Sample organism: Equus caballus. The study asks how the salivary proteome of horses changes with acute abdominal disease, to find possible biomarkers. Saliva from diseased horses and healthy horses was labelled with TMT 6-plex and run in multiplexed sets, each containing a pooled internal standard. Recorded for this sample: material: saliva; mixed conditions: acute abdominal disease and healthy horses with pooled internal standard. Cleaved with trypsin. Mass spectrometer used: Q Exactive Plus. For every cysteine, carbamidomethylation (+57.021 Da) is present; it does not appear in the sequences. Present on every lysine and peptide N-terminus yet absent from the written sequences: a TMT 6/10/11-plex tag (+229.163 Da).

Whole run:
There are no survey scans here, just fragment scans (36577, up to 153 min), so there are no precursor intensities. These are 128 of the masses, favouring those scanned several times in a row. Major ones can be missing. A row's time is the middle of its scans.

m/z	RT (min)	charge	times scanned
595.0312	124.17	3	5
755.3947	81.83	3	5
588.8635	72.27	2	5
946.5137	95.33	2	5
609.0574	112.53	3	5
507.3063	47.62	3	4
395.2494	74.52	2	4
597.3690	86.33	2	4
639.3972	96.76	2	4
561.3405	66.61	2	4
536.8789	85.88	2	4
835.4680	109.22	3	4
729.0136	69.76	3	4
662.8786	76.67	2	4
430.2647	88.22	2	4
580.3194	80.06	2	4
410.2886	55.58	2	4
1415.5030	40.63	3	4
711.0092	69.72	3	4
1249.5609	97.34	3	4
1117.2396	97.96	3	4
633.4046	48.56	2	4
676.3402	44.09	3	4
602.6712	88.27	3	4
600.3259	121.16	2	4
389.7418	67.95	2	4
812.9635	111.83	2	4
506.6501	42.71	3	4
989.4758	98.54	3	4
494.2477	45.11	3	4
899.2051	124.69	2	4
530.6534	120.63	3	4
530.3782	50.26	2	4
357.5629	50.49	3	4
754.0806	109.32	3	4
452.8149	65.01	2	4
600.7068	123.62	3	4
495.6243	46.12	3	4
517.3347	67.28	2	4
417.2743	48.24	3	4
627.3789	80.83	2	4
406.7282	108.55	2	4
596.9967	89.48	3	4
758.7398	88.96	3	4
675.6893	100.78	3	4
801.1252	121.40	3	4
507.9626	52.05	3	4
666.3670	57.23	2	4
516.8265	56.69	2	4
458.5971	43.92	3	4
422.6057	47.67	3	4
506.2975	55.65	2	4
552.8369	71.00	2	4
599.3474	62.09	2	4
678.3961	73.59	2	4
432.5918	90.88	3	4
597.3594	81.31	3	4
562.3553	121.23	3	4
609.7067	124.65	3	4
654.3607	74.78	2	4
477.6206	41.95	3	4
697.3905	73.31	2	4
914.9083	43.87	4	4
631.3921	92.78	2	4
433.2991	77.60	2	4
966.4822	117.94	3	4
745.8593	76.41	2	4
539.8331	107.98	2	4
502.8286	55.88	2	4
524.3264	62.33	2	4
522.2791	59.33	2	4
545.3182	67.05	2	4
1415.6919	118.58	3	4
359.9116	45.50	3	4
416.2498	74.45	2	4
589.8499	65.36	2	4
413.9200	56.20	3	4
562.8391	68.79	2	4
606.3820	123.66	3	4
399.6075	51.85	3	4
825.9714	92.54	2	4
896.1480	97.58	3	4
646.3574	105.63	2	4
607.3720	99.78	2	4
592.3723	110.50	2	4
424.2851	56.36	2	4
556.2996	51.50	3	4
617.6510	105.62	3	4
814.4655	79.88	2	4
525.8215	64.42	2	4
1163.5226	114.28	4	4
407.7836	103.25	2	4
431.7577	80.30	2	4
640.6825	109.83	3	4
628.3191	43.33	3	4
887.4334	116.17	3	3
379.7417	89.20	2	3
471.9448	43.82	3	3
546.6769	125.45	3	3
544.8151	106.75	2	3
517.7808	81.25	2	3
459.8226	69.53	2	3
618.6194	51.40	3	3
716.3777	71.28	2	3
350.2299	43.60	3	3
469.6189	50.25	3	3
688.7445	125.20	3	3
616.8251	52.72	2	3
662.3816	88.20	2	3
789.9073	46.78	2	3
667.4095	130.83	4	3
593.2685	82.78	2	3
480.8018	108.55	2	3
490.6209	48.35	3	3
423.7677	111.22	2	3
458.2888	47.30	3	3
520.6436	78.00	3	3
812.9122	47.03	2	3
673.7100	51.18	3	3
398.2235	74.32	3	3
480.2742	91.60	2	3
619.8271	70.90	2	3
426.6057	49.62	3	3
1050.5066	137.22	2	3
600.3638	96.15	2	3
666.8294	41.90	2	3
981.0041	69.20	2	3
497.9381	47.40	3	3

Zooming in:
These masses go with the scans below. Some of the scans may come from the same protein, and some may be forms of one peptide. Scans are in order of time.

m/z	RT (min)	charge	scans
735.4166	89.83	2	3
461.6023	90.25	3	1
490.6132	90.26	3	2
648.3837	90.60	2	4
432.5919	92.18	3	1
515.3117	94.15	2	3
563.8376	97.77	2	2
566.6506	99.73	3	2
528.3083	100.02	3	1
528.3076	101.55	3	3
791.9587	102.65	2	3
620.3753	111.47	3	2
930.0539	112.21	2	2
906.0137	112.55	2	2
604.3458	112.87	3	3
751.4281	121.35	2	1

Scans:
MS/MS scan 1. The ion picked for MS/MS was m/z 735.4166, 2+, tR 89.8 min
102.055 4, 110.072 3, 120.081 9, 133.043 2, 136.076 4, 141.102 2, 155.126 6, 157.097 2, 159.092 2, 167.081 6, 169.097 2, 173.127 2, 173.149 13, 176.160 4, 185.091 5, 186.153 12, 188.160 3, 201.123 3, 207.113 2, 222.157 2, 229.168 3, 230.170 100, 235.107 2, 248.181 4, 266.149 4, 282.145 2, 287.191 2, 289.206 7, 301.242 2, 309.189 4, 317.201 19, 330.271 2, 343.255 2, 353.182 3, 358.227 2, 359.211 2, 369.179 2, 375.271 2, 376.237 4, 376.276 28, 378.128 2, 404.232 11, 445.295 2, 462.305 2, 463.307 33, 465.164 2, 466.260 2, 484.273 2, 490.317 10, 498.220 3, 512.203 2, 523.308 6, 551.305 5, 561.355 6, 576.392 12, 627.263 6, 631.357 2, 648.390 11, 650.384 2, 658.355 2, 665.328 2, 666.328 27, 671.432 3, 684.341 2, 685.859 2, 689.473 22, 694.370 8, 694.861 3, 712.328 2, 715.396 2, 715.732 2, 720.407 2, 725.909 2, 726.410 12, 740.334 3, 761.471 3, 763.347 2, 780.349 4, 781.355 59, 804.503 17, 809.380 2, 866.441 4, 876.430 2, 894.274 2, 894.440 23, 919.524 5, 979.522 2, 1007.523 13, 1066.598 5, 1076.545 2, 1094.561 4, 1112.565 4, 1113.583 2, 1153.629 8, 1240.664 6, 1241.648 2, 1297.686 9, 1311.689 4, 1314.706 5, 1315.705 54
Candidate peptides:
* SSFDDLISK (confidence 0.99)
From: Parotid secretory protein (Q0PMN3)
Fragment annotation:
* 230.170 = tag ion
* 781.355 = b5
* 463.307 = y2
* 376.276 = y1
* 666.328 = b4
* 894.440 = b6
* 689.473 = y4
* 317.201 = b1
* 804.503 = y5
* 1007.523 = b7
* 726.410 = parent-H2O 2+
* 576.392 = y3
* 404.232 = b2
* 120.081 = Imm-F
* 1153.629 = y8
* 289.206 = a1
* 523.308 = a3
* 551.305 = b3
* 1066.598 = y7
* 919.524 = y6
* 1094.561 = b8
* 376.237 = a2
* 866.441 = a6
* 201.123 = IS internal
* 1076.545 = b8-H2O
* 763.347 = b5-H2O
* 465.164 = SFDD internal
* 207.113 = SF-CO internal
* 378.128 = FDD internal
* 445.295 = y2-H2O
* 876.430 = b6-H2O
* 173.127 = IS-CO internal
* 235.107 = SF internal

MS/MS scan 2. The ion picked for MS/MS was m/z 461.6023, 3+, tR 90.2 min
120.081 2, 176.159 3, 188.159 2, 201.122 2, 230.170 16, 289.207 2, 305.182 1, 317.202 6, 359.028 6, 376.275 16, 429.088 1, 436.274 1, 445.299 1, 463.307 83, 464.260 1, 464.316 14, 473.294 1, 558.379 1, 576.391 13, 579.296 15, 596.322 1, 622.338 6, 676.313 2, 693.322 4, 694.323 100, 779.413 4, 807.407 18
Relative to scan 1, the neutral mass is about 87.03 Da lighter. The peaks in common include scan 1's b1, y1, y2 and y3. Moved by the same mass: scan 1's b4 to 579.296 (b3 here), b5 to 694.323 (b4 here), b6 to 807.407 (b5 here).
Candidate peptides:
* SFDDLISK (confidence 0.99)
From: Parotid secretory protein (Q0PMN3)
Fragment annotation:
* 694.323 = b4
* 463.307 = y2
* 807.407 = b5
* 230.170 = tag ion
* 376.275 = y1
* 579.296 = b3
* 576.391 = y3
* 317.202 = b1
* 779.413 = a5
* 120.081 = Imm-F
* 289.207 = a1
* 676.313 = b4-H2O
* 201.122 = IS internal
* 445.299 = y2-H2O
* 436.274 = a2
* 558.379 = y3-H2O

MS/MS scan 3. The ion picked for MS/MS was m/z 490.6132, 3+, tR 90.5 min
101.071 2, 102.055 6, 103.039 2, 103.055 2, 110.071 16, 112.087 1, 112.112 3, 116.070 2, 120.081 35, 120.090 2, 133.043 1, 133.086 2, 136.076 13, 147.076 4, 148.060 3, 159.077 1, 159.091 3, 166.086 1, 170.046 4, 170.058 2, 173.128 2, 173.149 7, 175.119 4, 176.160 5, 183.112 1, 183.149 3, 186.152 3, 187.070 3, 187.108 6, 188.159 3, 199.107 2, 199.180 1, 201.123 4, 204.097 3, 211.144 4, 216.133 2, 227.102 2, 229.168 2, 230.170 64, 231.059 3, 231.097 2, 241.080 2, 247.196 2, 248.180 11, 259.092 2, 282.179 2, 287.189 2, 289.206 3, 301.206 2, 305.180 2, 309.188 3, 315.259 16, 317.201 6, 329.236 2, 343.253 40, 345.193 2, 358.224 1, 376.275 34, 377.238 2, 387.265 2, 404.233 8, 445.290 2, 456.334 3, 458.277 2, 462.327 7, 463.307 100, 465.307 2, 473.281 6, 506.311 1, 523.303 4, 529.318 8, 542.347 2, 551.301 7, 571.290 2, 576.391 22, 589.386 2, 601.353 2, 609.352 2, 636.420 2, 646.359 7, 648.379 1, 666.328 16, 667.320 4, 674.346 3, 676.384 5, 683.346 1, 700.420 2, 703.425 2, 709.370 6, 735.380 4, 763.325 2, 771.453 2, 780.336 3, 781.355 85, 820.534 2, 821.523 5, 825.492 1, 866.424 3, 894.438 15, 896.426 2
The same neutral mass as scan 1, in a different charge state. Shared peaks include that scan's b2, b3, b4, b5, b6, y1, y2 and y3.
Candidate peptides:
* SSFDDLISK (confidence 0.99)
From: Parotid secretory protein (Q0PMN3)
Fragment annotation:
* 463.307 = y2
* 781.355 = b5
* 230.170 = tag ion
* 120.081 = Imm-F
* 376.275 = y1
* 576.391 = y3
* 666.328 = b4
* 894.438 = b6
* 404.233 = b2
* 551.301 = b3
* 317.201 = b1
* 201.123 = IS internal
* 523.303 = a3
* 231.059 = DD internal
* 289.206 = a1
* 173.128 = IS-CO internal
* 183.112 = IS-H2O internal

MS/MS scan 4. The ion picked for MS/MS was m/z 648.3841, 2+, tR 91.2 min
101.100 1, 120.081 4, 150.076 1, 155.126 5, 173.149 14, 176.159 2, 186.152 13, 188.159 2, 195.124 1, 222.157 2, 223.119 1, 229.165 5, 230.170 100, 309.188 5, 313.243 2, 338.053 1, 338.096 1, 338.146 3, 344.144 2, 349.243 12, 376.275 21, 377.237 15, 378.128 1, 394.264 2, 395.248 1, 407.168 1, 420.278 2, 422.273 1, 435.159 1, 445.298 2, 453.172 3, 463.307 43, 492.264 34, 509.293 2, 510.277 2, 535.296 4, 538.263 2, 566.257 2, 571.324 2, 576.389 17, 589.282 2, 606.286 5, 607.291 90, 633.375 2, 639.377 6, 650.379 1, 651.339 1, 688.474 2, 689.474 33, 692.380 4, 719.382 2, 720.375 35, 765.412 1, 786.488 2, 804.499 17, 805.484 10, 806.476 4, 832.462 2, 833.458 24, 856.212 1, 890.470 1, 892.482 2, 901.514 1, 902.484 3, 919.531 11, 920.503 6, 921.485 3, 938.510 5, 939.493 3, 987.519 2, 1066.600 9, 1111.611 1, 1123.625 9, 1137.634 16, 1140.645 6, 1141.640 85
Compared with scan 2, this peptide measures about 87.03 Da lighter. Recurring here: scan 2's y1, y2 and y3. Shifted by that mass: that scan's b3 to 492.264 (b2 here), b4 to 607.291 (b3 here), b5 to 720.375 (b4 here).
Candidate peptides:
* FDDLISK (confidence 0.99)
From: Parotid secretory protein (Q0PMN3)
Fragment annotation:
* 230.170 = tag ion
* 607.291 = b3
* 463.307 = y2
* 720.375 = b4
* 492.264 = b2
* 689.474 = y4
* 833.458 = b5
* 376.275 = y1
* 804.499 = y5
* 576.389 = y3
* 377.237 = b1
* 349.243 = a1
* 919.531 = y6
* 639.377 = parent-H2O 2+
* 692.380 = a4
* 120.081 = Imm-F
* 902.484 = b6-H2O
* 344.144 = DDL internal
* 445.298 = y2-H2O
* 786.488 = y5-H2O
* 589.282 = b3-H2O
* 901.514 = y6-H2O

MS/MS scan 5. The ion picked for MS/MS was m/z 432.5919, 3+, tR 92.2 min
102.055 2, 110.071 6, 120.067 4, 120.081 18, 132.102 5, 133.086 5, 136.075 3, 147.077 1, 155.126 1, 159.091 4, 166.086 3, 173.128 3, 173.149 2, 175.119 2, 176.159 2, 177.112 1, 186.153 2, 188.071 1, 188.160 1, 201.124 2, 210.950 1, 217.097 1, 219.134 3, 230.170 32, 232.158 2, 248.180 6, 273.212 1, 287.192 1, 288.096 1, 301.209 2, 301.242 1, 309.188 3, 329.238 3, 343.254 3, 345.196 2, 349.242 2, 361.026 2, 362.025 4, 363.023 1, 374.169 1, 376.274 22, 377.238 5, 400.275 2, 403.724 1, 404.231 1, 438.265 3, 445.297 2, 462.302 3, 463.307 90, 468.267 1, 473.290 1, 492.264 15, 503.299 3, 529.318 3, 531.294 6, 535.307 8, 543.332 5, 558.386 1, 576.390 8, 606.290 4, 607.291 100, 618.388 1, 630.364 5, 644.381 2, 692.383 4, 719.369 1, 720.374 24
Same neutral mass as scan 4, at another charge. The peaks in common include scan 4's b1, b2, b3, b4, y1, y2 and y3.
Candidate peptides:
* FDDLISK (confidence 0.99)
From: Parotid secretory protein (Q0PMN3)
Fragment annotation:
* 607.291 = b3
* 463.307 = y2
* 230.170 = tag ion
* 720.374 = b4
* 376.274 = y1
* 120.081 = Imm-F
* 492.264 = b2
* 576.390 = y3
* 377.238 = b1
* 692.383 = a4
* 173.128 = IS-CO internal
* 201.124 = IS internal
* 349.242 = a1
* 232.158 = y2 2+
* 445.297 = y2-H2O

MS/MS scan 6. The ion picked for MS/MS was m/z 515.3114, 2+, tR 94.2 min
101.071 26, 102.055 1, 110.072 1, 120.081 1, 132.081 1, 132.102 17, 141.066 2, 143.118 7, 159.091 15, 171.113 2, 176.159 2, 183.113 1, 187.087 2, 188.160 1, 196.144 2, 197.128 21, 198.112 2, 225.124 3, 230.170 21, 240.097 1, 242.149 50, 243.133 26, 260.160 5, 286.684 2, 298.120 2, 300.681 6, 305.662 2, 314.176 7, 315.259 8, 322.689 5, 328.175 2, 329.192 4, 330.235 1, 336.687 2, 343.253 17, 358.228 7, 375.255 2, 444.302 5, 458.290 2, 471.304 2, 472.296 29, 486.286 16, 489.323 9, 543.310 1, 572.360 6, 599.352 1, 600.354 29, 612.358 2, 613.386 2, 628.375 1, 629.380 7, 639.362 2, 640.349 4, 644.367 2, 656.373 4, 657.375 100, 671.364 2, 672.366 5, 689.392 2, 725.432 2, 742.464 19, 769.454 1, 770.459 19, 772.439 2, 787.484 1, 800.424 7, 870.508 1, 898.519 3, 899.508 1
Candidate peptides:
* LEQGIQL (confidence 0.99)
From: Parotid secretory protein (Q0PMN3)
Fragment annotation:
* 657.375 = b4
* 242.149 = y2-H2O
* 472.296 = b2
* 600.354 = b3
* 101.071 = Imm-Q
* 243.133 = y2-NH3
* 230.170 = tag ion
* 770.459 = b5
* 742.464 = a5
* 132.102 = y1
* 343.253 = b1
* 315.259 = a1
* 143.118 = GI-CO internal
* 629.380 = a4
* 572.360 = a3
* 444.302 = a2
* 260.160 = y2
* 640.349 = b4-NH3
* 898.519 = b6
* 639.362 = b4-H2O
* 171.113 = GI internal
* 102.055 = Imm-E

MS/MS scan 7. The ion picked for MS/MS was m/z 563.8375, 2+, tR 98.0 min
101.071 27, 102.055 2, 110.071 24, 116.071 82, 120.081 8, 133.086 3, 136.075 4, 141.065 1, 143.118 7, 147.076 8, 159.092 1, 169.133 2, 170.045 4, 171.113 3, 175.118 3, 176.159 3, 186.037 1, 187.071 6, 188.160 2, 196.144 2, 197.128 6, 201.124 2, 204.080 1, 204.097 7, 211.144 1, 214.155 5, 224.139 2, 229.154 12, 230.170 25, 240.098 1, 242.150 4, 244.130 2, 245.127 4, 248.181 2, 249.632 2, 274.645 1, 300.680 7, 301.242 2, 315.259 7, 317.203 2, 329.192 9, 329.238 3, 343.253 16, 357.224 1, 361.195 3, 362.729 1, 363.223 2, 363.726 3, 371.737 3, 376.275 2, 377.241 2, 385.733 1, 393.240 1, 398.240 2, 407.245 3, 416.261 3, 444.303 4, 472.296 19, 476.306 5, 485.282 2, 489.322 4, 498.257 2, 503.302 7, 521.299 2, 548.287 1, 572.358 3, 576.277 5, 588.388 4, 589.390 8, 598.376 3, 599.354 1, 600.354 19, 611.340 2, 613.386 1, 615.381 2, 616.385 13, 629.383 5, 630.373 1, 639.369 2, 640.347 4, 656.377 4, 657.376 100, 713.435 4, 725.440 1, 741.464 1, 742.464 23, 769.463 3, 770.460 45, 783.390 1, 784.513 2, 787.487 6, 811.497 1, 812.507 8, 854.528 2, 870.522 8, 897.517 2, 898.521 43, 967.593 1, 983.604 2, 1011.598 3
Against scan 6, the neutral mass is about 97.05 Da heavier. Recurring here: scan 6's b1, b2, b3, b4, b5 and b6. Shifted by that mass: scan 6's y1 to 229.154 (y2 here).
Candidate peptides:
* LEQGIQLP (confidence 0.99)
From: Parotid secretory protein (Q0PMN3)
Fragment annotation:
* 657.376 = b4
* 116.071 = y1
* 770.460 = b5
* 898.521 = b6
* 101.071 = Imm-Q
* 230.170 = tag ion
* 742.464 = a5
* 472.296 = b2
* 600.354 = b3
* 343.253 = b1
* 229.154 = y2
* 870.522 = a6
* 143.118 = GI-CO internal
* 315.259 = a1
* 214.155 = IQ-CO internal
* 629.383 = a4
* 444.303 = a2
* 242.150 = IQ internal
* 640.347 = b4-NH3
* 572.358 = a3
* 1011.598 = b7
* 171.113 = GI internal
* 983.604 = a7
* 102.055 = Imm-E
* 639.369 = b4-H2O
* 211.144 = y2-H2O

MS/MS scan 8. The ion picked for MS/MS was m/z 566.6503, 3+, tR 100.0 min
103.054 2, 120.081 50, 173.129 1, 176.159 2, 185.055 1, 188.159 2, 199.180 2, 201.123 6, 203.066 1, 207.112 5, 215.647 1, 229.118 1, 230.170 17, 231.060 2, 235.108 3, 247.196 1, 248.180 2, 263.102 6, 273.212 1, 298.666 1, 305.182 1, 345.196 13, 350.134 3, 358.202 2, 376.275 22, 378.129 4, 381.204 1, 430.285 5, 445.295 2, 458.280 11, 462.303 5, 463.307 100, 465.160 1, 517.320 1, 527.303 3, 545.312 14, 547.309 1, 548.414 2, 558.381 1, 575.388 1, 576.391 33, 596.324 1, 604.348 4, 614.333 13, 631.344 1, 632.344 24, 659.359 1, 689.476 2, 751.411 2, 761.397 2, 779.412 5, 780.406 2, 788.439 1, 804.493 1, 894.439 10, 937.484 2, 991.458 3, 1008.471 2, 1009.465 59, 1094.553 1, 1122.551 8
Relative to scan 1, this peptide measures about 228.11 Da heavier. Recurring here: scan 1's y1, y2, y3, y4 and y5. Moved by the same mass: scan 1's b1 to 545.312 (b3 here), b2 to 632.344 (b4 here), b3 to 779.412 (b5 here), b4 to 894.439 (b6 here), b5 to 1009.465 (b7 here).
Candidate peptides:
* DISSFDDLISK (confidence 0.99)
From: Parotid secretory protein (Q0PMN3)
Fragment annotation:
* 463.307 = y2
* 1009.465 = b7
* 120.081 = Imm-F
* 576.391 = y3
* 632.344 = b4
* 376.275 = y1
* 230.170 = tag ion
* 545.312 = b3
* 345.196 = b1
* 614.333 = b4-H2O
* 458.280 = b2
* 894.439 = b6
* 1122.551 = b8
* 263.102 = FD internal
* 201.123 = IS internal
* 207.112 = SF-CO internal
* 430.285 = a2
* 779.412 = b5
* 604.348 = a4
* 378.129 = FDD internal
* 235.108 = SF internal
* 527.303 = b3-H2O
* 991.458 = b7-H2O
* 350.134 = SFD internal
* 231.060 = DD internal
* 689.476 = y4
* 445.295 = y2-H2O
* 761.397 = b5-H2O
* 517.320 = a3
* 558.381 = y3-H2O
* 203.066 = DD-CO internal
* 173.129 = IS-CO internal
* 465.160 = SFDD internal
* 229.118 = DL internal
* 1094.553 = a8
* 804.493 = y5

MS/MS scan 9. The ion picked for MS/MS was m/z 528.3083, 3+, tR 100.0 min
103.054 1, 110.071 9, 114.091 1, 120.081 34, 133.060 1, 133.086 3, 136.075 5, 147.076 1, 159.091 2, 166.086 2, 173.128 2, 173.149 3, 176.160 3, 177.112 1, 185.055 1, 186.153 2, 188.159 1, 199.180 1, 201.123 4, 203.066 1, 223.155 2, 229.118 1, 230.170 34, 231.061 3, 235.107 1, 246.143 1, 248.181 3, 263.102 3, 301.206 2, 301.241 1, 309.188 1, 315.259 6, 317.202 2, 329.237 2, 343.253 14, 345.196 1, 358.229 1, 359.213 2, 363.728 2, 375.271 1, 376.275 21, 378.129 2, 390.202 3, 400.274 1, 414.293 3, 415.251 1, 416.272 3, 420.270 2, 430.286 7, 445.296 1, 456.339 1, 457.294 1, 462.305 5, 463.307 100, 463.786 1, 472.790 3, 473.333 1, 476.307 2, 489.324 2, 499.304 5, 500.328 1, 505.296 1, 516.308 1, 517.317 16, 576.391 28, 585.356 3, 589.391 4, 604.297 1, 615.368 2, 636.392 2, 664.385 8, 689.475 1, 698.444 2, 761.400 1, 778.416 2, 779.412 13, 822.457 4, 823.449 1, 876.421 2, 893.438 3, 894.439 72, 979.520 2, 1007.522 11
Against scan 1, this peptide measures about 113.08 Da heavier. Recurring here: that scan's y1, y2, y3 and y4. Shifted by that mass: that scan's b1 to 430.286 (b2 here), b2 to 517.317 (b3 here), b3 to 664.385 (b4 here), b4 to 779.412 (b5 here), b5 to 894.439 (b6 here).
Candidate peptides:
* ISSFDDLISK (confidence 0.99)
From: Parotid secretory protein (Q0PMN3)
Fragment annotation:
* 463.307 = y2
* 894.439 = b6
* 230.170 = tag ion
* 120.081 = Imm-F
* 576.391 = y3
* 376.275 = y1
* 517.317 = b3
* 343.253 = b1
* 779.412 = b5
* 1007.522 = b7
* 664.385 = b4
* 430.286 = b2
* 315.259 = a1
* 499.304 = b3-H2O
* 201.123 = IS internal
* 231.061 = DD internal
* 263.102 = FD internal
* 636.392 = a4
* 876.421 = b6-H2O
* 489.324 = a3
* 173.128 = IS-CO internal
* 378.129 = FDD internal
* 229.118 = DL internal
* 689.475 = y4
* 203.066 = DD-CO internal
* 235.107 = SF internal
* 761.400 = b5-H2O
* 445.296 = y2-H2O

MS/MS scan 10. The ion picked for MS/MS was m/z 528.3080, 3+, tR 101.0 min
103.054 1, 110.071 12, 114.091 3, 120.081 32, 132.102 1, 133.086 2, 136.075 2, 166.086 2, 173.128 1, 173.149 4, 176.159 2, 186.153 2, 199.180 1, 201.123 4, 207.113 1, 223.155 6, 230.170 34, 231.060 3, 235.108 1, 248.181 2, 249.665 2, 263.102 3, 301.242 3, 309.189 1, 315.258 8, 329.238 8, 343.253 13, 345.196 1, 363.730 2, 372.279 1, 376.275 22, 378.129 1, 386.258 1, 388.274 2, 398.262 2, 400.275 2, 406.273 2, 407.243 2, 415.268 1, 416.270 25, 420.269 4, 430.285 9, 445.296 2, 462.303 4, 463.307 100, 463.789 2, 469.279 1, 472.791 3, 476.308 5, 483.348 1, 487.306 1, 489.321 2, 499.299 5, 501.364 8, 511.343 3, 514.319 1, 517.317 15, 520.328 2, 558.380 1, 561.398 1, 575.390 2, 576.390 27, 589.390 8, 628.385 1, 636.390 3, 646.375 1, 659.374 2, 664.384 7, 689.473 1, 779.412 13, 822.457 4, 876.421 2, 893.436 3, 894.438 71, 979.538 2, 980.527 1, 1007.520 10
The same precursor as scan 9. The peaks in common include that scan's b4, b5, b6, b7, y1, y2, y3 and y4.
Candidate peptides:
* ISSFDDLISK (confidence 0.99)
From: Parotid secretory protein (Q0PMN3)
Fragment annotation:
* 463.307 = y2
* 894.438 = b6
* 230.170 = tag ion
* 120.081 = Imm-F
* 576.390 = y3
* 376.275 = y1
* 517.317 = b3
* 779.412 = b5
* 343.253 = b1
* 1007.520 = b7
* 430.285 = b2
* 315.258 = a1
* 664.384 = b4
* 201.123 = IS internal
* 636.390 = a4
* 231.060 = DD internal
* 263.102 = FD internal
* 876.421 = b6-H2O
* 489.321 = a3
* 445.296 = y2-H2O
* 378.129 = FDD internal
* 689.473 = y4
* 646.375 = b4-H2O
* 558.380 = y3-H2O
* 235.108 = SF internal
* 207.113 = SF-CO internal
* 173.128 = IS-CO internal

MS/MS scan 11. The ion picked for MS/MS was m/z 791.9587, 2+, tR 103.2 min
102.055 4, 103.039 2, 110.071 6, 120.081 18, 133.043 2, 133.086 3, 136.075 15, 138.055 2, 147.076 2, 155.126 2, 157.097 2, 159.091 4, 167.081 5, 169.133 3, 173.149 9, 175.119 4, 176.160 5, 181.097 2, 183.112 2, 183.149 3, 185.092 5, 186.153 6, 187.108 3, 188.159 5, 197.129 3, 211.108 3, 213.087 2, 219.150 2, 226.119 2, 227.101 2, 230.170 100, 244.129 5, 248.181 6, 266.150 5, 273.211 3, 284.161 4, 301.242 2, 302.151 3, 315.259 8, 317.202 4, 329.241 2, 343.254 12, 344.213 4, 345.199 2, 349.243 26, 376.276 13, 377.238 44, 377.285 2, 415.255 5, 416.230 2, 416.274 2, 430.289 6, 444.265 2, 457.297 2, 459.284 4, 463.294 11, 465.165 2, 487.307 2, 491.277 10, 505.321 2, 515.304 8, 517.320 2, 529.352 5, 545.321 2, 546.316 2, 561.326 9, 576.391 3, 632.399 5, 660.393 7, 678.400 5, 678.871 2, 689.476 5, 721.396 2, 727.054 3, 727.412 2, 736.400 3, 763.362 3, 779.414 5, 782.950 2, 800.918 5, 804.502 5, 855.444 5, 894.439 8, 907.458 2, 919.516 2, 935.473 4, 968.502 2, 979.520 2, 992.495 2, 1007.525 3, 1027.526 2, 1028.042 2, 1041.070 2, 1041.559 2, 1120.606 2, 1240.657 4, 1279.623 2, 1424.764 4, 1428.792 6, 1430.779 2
The same neutral mass as scan 9, at another charge, but 3 min later. The peaks in common include that scan's b2, b3, b5, b6, b7, y1, y3 and y4.
Candidate peptides:
* ISSFDDLISK (confidence 0.99)
From: Parotid secretory protein (Q0PMN3)
Fragment annotation:
* 230.170 = tag ion
* 120.081 = Imm-F
* 376.276 = y1
* 343.254 = b1
* 894.439 = b6
* 315.259 = a1
* 430.289 = b2
* 804.502 = y5
* 689.476 = y4
* 779.414 = b5
* 1240.657 = y9
* 576.391 = y3
* 1007.525 = b7
* 517.320 = b3
* 1120.606 = b8
* 782.950 = parent-H2O 2+

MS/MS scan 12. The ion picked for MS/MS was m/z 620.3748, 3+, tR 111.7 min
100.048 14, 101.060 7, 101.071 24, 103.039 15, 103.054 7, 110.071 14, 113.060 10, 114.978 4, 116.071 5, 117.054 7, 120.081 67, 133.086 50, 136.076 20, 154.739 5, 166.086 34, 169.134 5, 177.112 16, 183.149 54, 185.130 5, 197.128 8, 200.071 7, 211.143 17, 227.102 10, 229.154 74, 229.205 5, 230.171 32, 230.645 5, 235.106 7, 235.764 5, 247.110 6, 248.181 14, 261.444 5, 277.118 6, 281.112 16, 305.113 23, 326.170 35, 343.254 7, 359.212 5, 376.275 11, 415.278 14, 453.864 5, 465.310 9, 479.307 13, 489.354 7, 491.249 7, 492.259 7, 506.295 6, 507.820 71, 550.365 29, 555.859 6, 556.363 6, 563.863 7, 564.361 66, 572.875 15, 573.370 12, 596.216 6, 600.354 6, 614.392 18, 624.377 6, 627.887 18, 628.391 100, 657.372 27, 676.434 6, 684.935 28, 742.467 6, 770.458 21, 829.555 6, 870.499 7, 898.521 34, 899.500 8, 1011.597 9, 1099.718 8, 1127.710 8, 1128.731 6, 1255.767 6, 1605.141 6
Candidate peptides:
* KLEQGIQLPLDF (confidence 0.99)
From: Parotid secretory protein (Q0PMN3)
Fragment annotation:
* 628.391 = b7 2+
* 507.820 = b5 2+
* 120.081 = Imm-F
* 564.361 = b6 2+
* 326.170 = PLD internal
* 166.086 = y1
* 230.171 = tag ion
* 684.935 = b8 2+
* 101.071 = Imm-Q
* 281.112 = y2
* 415.278 = b3 2+
* 479.307 = b4 2+
* 1127.710 = b6
* 1099.718 = a6
* 491.249 = y4
* 556.363 = b6-NH3 2+ isotope
* 829.555 = b3
* 1255.767 = b7
* 555.859 = b6-NH3 2+

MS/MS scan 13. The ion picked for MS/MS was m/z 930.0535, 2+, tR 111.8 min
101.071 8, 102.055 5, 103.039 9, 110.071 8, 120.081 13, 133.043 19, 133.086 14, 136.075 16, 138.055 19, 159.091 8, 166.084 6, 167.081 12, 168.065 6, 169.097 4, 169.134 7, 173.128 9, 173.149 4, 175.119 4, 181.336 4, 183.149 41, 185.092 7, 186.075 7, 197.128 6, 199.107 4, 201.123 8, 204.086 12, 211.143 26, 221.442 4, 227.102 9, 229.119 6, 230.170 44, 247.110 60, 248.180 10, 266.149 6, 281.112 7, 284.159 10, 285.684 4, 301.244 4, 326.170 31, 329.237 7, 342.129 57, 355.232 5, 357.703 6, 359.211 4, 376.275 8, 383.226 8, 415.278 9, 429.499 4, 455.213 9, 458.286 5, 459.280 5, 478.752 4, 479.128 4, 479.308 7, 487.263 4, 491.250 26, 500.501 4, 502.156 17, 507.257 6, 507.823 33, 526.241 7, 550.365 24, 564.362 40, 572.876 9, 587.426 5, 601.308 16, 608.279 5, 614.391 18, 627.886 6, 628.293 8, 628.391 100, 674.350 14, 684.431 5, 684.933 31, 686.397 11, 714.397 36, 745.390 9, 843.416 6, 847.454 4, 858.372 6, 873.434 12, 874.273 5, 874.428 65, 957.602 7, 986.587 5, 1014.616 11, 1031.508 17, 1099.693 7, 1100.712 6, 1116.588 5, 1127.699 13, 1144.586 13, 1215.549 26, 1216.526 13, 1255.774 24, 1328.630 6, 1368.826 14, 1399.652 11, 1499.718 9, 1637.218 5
The same neutral mass as scan 12, at another charge and at about the same time. Shared peaks include scan 12's b6, b6 2+, b7, b7 2+, b8 2+, y1, y2 and y4.
Candidate peptides:
* KLEQGIQLPLDF (confidence 0.99)
From: Parotid secretory protein (Q0PMN3)
Fragment annotation:
* 628.391 = b7 2+
* 230.170 = tag ion
* 564.362 = b6 2+
* 684.933 = b8 2+
* 326.170 = PLD internal
* 491.250 = y4
* 1255.774 = b7
* 120.081 = Imm-F
* 1127.699 = b6
* 1014.616 = b5
* 101.071 = Imm-Q
* 957.602 = b4
* 281.112 = y2
* 166.084 = y1
* 102.055 = Imm-E
* 355.232 = IQL internal
* 587.426 = b1

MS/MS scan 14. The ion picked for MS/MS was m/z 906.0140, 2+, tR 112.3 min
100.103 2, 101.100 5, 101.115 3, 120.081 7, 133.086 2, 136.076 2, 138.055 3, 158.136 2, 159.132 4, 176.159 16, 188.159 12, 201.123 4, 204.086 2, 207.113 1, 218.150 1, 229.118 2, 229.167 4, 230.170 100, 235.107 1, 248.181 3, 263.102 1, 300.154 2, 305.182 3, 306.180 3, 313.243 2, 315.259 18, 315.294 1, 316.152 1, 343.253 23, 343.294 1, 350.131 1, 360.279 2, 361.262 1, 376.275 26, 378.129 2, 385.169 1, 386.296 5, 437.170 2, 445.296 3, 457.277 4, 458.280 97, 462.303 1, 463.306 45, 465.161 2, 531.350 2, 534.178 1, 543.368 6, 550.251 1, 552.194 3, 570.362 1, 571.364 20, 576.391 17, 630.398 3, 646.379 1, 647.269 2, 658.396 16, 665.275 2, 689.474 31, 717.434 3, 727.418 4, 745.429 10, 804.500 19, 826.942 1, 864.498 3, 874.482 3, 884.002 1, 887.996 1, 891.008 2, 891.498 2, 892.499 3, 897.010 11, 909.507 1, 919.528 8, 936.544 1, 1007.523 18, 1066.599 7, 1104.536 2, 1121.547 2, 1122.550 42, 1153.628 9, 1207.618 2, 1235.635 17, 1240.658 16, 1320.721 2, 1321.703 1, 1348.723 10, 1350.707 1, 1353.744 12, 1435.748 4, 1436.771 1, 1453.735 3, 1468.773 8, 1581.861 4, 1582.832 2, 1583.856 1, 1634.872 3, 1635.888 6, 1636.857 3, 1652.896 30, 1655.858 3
Relative to scan 8, the neutral mass is about 113.08 Da heavier. Shared peaks include scan 8's y1, y2, y3, y4 and y5. Shifted by that mass: scan 8's b1 to 458.280 (b2 here), b2 to 571.364 (b3 here), b3 to 658.396 (b4 here), b4 to 745.429 (b5 here), b5 to 892.499 (b6 here).
Candidate peptides:
* LDISSFDDLISK (confidence 0.99)
From: Parotid secretory protein (Q0PMN3)
Fragment annotation:
* 230.170 = tag ion
* 458.280 = b2
* 463.306 = y2
* 1122.550 = b8
* 689.474 = y4
* 376.275 = y1
* 343.253 = b1
* 571.364 = b3
* 804.500 = y5
* 1007.523 = b7
* 315.259 = a1
* 576.391 = y3
* 1235.635 = b9
* 1240.658 = y9
* 658.396 = b4
* 1353.744 = y10
* 897.010 = parent-H2O 2+
* 745.429 = b5
* 1348.723 = b10
* 1153.628 = y8
* 919.528 = y6
* 1468.773 = y11
* 1066.599 = y7
* 120.081 = Imm-F
* 543.368 = a3
* 727.418 = b5-H2O
* 1435.748 = b11
* 201.123 = IS internal
* 892.499 = b6
* 630.398 = a4
* 874.482 = b6-H2O
* 717.434 = a5
* 864.498 = a6
* 445.296 = y2-H2O
* 378.129 = FDD internal
* 1104.536 = b8-H2O
* 465.161 = SFDD internal
* 229.118 = DI internal
* 1320.721 = a10
* 207.113 = SF-CO internal
* 235.107 = SF internal
* 350.131 = SFD internal
* 263.102 = FD internal
* 316.152 = DIS internal

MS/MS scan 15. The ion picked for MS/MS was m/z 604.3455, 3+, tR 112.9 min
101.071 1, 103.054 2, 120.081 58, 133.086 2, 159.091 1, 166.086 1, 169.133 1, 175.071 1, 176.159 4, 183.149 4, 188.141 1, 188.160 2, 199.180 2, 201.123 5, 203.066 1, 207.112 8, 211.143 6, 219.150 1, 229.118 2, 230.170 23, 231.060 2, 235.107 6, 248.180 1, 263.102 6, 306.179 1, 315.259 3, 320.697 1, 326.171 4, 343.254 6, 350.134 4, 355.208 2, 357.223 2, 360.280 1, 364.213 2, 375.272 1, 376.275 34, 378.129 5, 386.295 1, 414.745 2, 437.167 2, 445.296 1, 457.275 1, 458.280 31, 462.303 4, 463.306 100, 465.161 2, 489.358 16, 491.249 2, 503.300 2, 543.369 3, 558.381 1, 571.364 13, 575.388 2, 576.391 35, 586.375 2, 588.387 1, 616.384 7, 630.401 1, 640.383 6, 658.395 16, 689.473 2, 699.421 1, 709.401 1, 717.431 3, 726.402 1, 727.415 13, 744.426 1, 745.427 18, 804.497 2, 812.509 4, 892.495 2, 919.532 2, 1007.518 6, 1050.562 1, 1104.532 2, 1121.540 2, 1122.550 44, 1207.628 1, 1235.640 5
Same neutral mass as scan 14, at another charge. Shared peaks include that scan's b8, b9, y1, y2, y3, y4, y5 and y6.
Candidate peptides:
* LDISSFDDLISK (confidence 0.99)
From: Parotid secretory protein (Q0PMN3)
Fragment annotation:
* 463.306 = y2
* 120.081 = Imm-F
* 1122.550 = b8
* 576.391 = y3
* 376.275 = y1
* 458.280 = b2
* 230.170 = tag ion
* 745.427 = b5
* 658.395 = b4
* 571.364 = b3
* 727.415 = b5-H2O
* 207.112 = SF-CO internal
* 640.383 = b4-H2O
* 1007.518 = b7
* 343.254 = b1
* 235.107 = SF internal
* 263.102 = FD internal
* 201.123 = IS internal
* 378.129 = FDD internal
* 1235.640 = b9
* 350.134 = SFD internal
* 315.259 = a1
* 717.431 = a5
* 543.369 = a3
* 689.473 = y4
* 465.161 = SFDD internal
* 804.497 = y5
* 231.060 = DD internal
* 892.495 = b6
* 229.118 = DI internal
* 437.167 = SSFD internal
* 1104.532 = b8-H2O
* 919.532 = y6
* 203.066 = DD-CO internal
* 445.296 = y2-H2O
* 630.401 = a4
* 175.071 = SS internal
* 558.381 = y3-H2O

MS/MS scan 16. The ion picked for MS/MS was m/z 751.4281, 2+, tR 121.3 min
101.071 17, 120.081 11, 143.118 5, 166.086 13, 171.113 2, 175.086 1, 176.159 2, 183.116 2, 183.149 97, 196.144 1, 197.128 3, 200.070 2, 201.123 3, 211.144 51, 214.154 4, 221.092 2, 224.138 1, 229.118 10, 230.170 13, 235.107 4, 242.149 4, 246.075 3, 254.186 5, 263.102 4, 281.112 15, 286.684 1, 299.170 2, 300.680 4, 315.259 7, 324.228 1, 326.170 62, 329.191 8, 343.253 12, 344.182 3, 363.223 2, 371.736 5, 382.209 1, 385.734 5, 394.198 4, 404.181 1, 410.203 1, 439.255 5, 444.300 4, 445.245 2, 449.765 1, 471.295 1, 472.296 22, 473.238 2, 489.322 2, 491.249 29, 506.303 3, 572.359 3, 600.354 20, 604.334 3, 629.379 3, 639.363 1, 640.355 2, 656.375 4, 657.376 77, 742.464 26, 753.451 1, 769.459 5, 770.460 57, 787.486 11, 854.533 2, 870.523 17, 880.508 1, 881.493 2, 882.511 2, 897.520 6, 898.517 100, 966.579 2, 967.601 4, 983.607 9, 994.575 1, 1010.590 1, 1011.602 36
Relative to scan 13, the neutral mass is about 357.25 Da lighter. The peaks in common include scan 13's y1, y2 and y4. Moved by the same mass: that scan's b4 to 600.354 (b3 here), b5 to 657.376 (b4 here), b6 to 770.460 (b5 here), b7 to 898.517 (b6 here).
Candidate peptides:
* LEQGIQLPLDF (confidence 0.99)
From: Parotid secretory protein (Q0PMN3)
Fragment annotation:
* 898.517 = b6
* 183.149 = LP-CO internal
* 657.376 = b4
* 326.170 = PLD internal
* 770.460 = b5
* 211.144 = LP internal
* 1011.602 = b7
* 491.249 = y4
* 742.464 = a5
* 472.296 = b2
* 600.354 = b3
* 870.523 = a6
* 101.071 = Imm-Q
* 281.112 = y2
* 166.086 = y1
* 230.170 = tag ion
* 343.253 = b1
* 120.081 = Imm-F
* 229.118 = LD internal
* 983.607 = a7
* 315.259 = a1
* 439.255 = LPLD internal
* 143.118 = GI-CO internal
* 242.149 = IQ internal
* 394.198 = y3
* 214.154 = IQ-CO internal
* 444.300 = a2
* 263.102 = y2-H2O
* 572.359 = a3
* 604.334 = y5
* 201.123 = LD-CO internal
* 629.379 = a4
* 881.493 = b6-NH3
* 640.355 = b4-NH3
* 299.170 = QGI internal
* 171.113 = GI internal
* 473.238 = y4-H2O
* 994.575 = b7-NH3
* 639.363 = b4-H2O
* 324.228 = LPL internal
* 880.508 = b6-H2O

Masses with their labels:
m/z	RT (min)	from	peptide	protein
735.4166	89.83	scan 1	SSFDDLISK	Parotid secretory protein (Q0PMN3)
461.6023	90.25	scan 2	SFDDLISK	Parotid secretory protein (Q0PMN3)
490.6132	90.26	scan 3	SSFDDLISK	Parotid secretory protein (Q0PMN3)
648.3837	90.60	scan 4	FDDLISK	Parotid secretory protein (Q0PMN3)
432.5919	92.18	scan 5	FDDLISK	Parotid secretory protein (Q0PMN3)
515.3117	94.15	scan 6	LEQGIQL	Parotid secretory protein (Q0PMN3)
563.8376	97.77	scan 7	LEQGIQLP	Parotid secretory protein (Q0PMN3)
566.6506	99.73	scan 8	DISSFDDLISK	Parotid secretory protein (Q0PMN3)
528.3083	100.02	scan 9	ISSFDDLISK	Parotid secretory protein (Q0PMN3)
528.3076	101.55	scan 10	ISSFDDLISK	Parotid secretory protein (Q0PMN3)
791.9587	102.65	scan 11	ISSFDDLISK	Parotid secretory protein (Q0PMN3)
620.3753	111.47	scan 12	KLEQGIQLPLDF	Parotid secretory protein (Q0PMN3)
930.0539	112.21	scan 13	KLEQGIQLPLDF	Parotid secretory protein (Q0PMN3)
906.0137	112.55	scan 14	LDISSFDDLISK	Parotid secretory protein (Q0PMN3)
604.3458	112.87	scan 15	LDISSFDDLISK	Parotid secretory protein (Q0PMN3)
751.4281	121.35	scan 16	LEQGIQLPLDF	Parotid secretory protein (Q0PMN3)

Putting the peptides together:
- Scans 1, 2, 3, 4, 5, 6, 7, 8, 9, 10, 11, 12, 13, 14, 15 and 16: 10 peptides of Parotid secretory protein (Q0PMN3). These scans cover residues 227-249 of its 249 residues.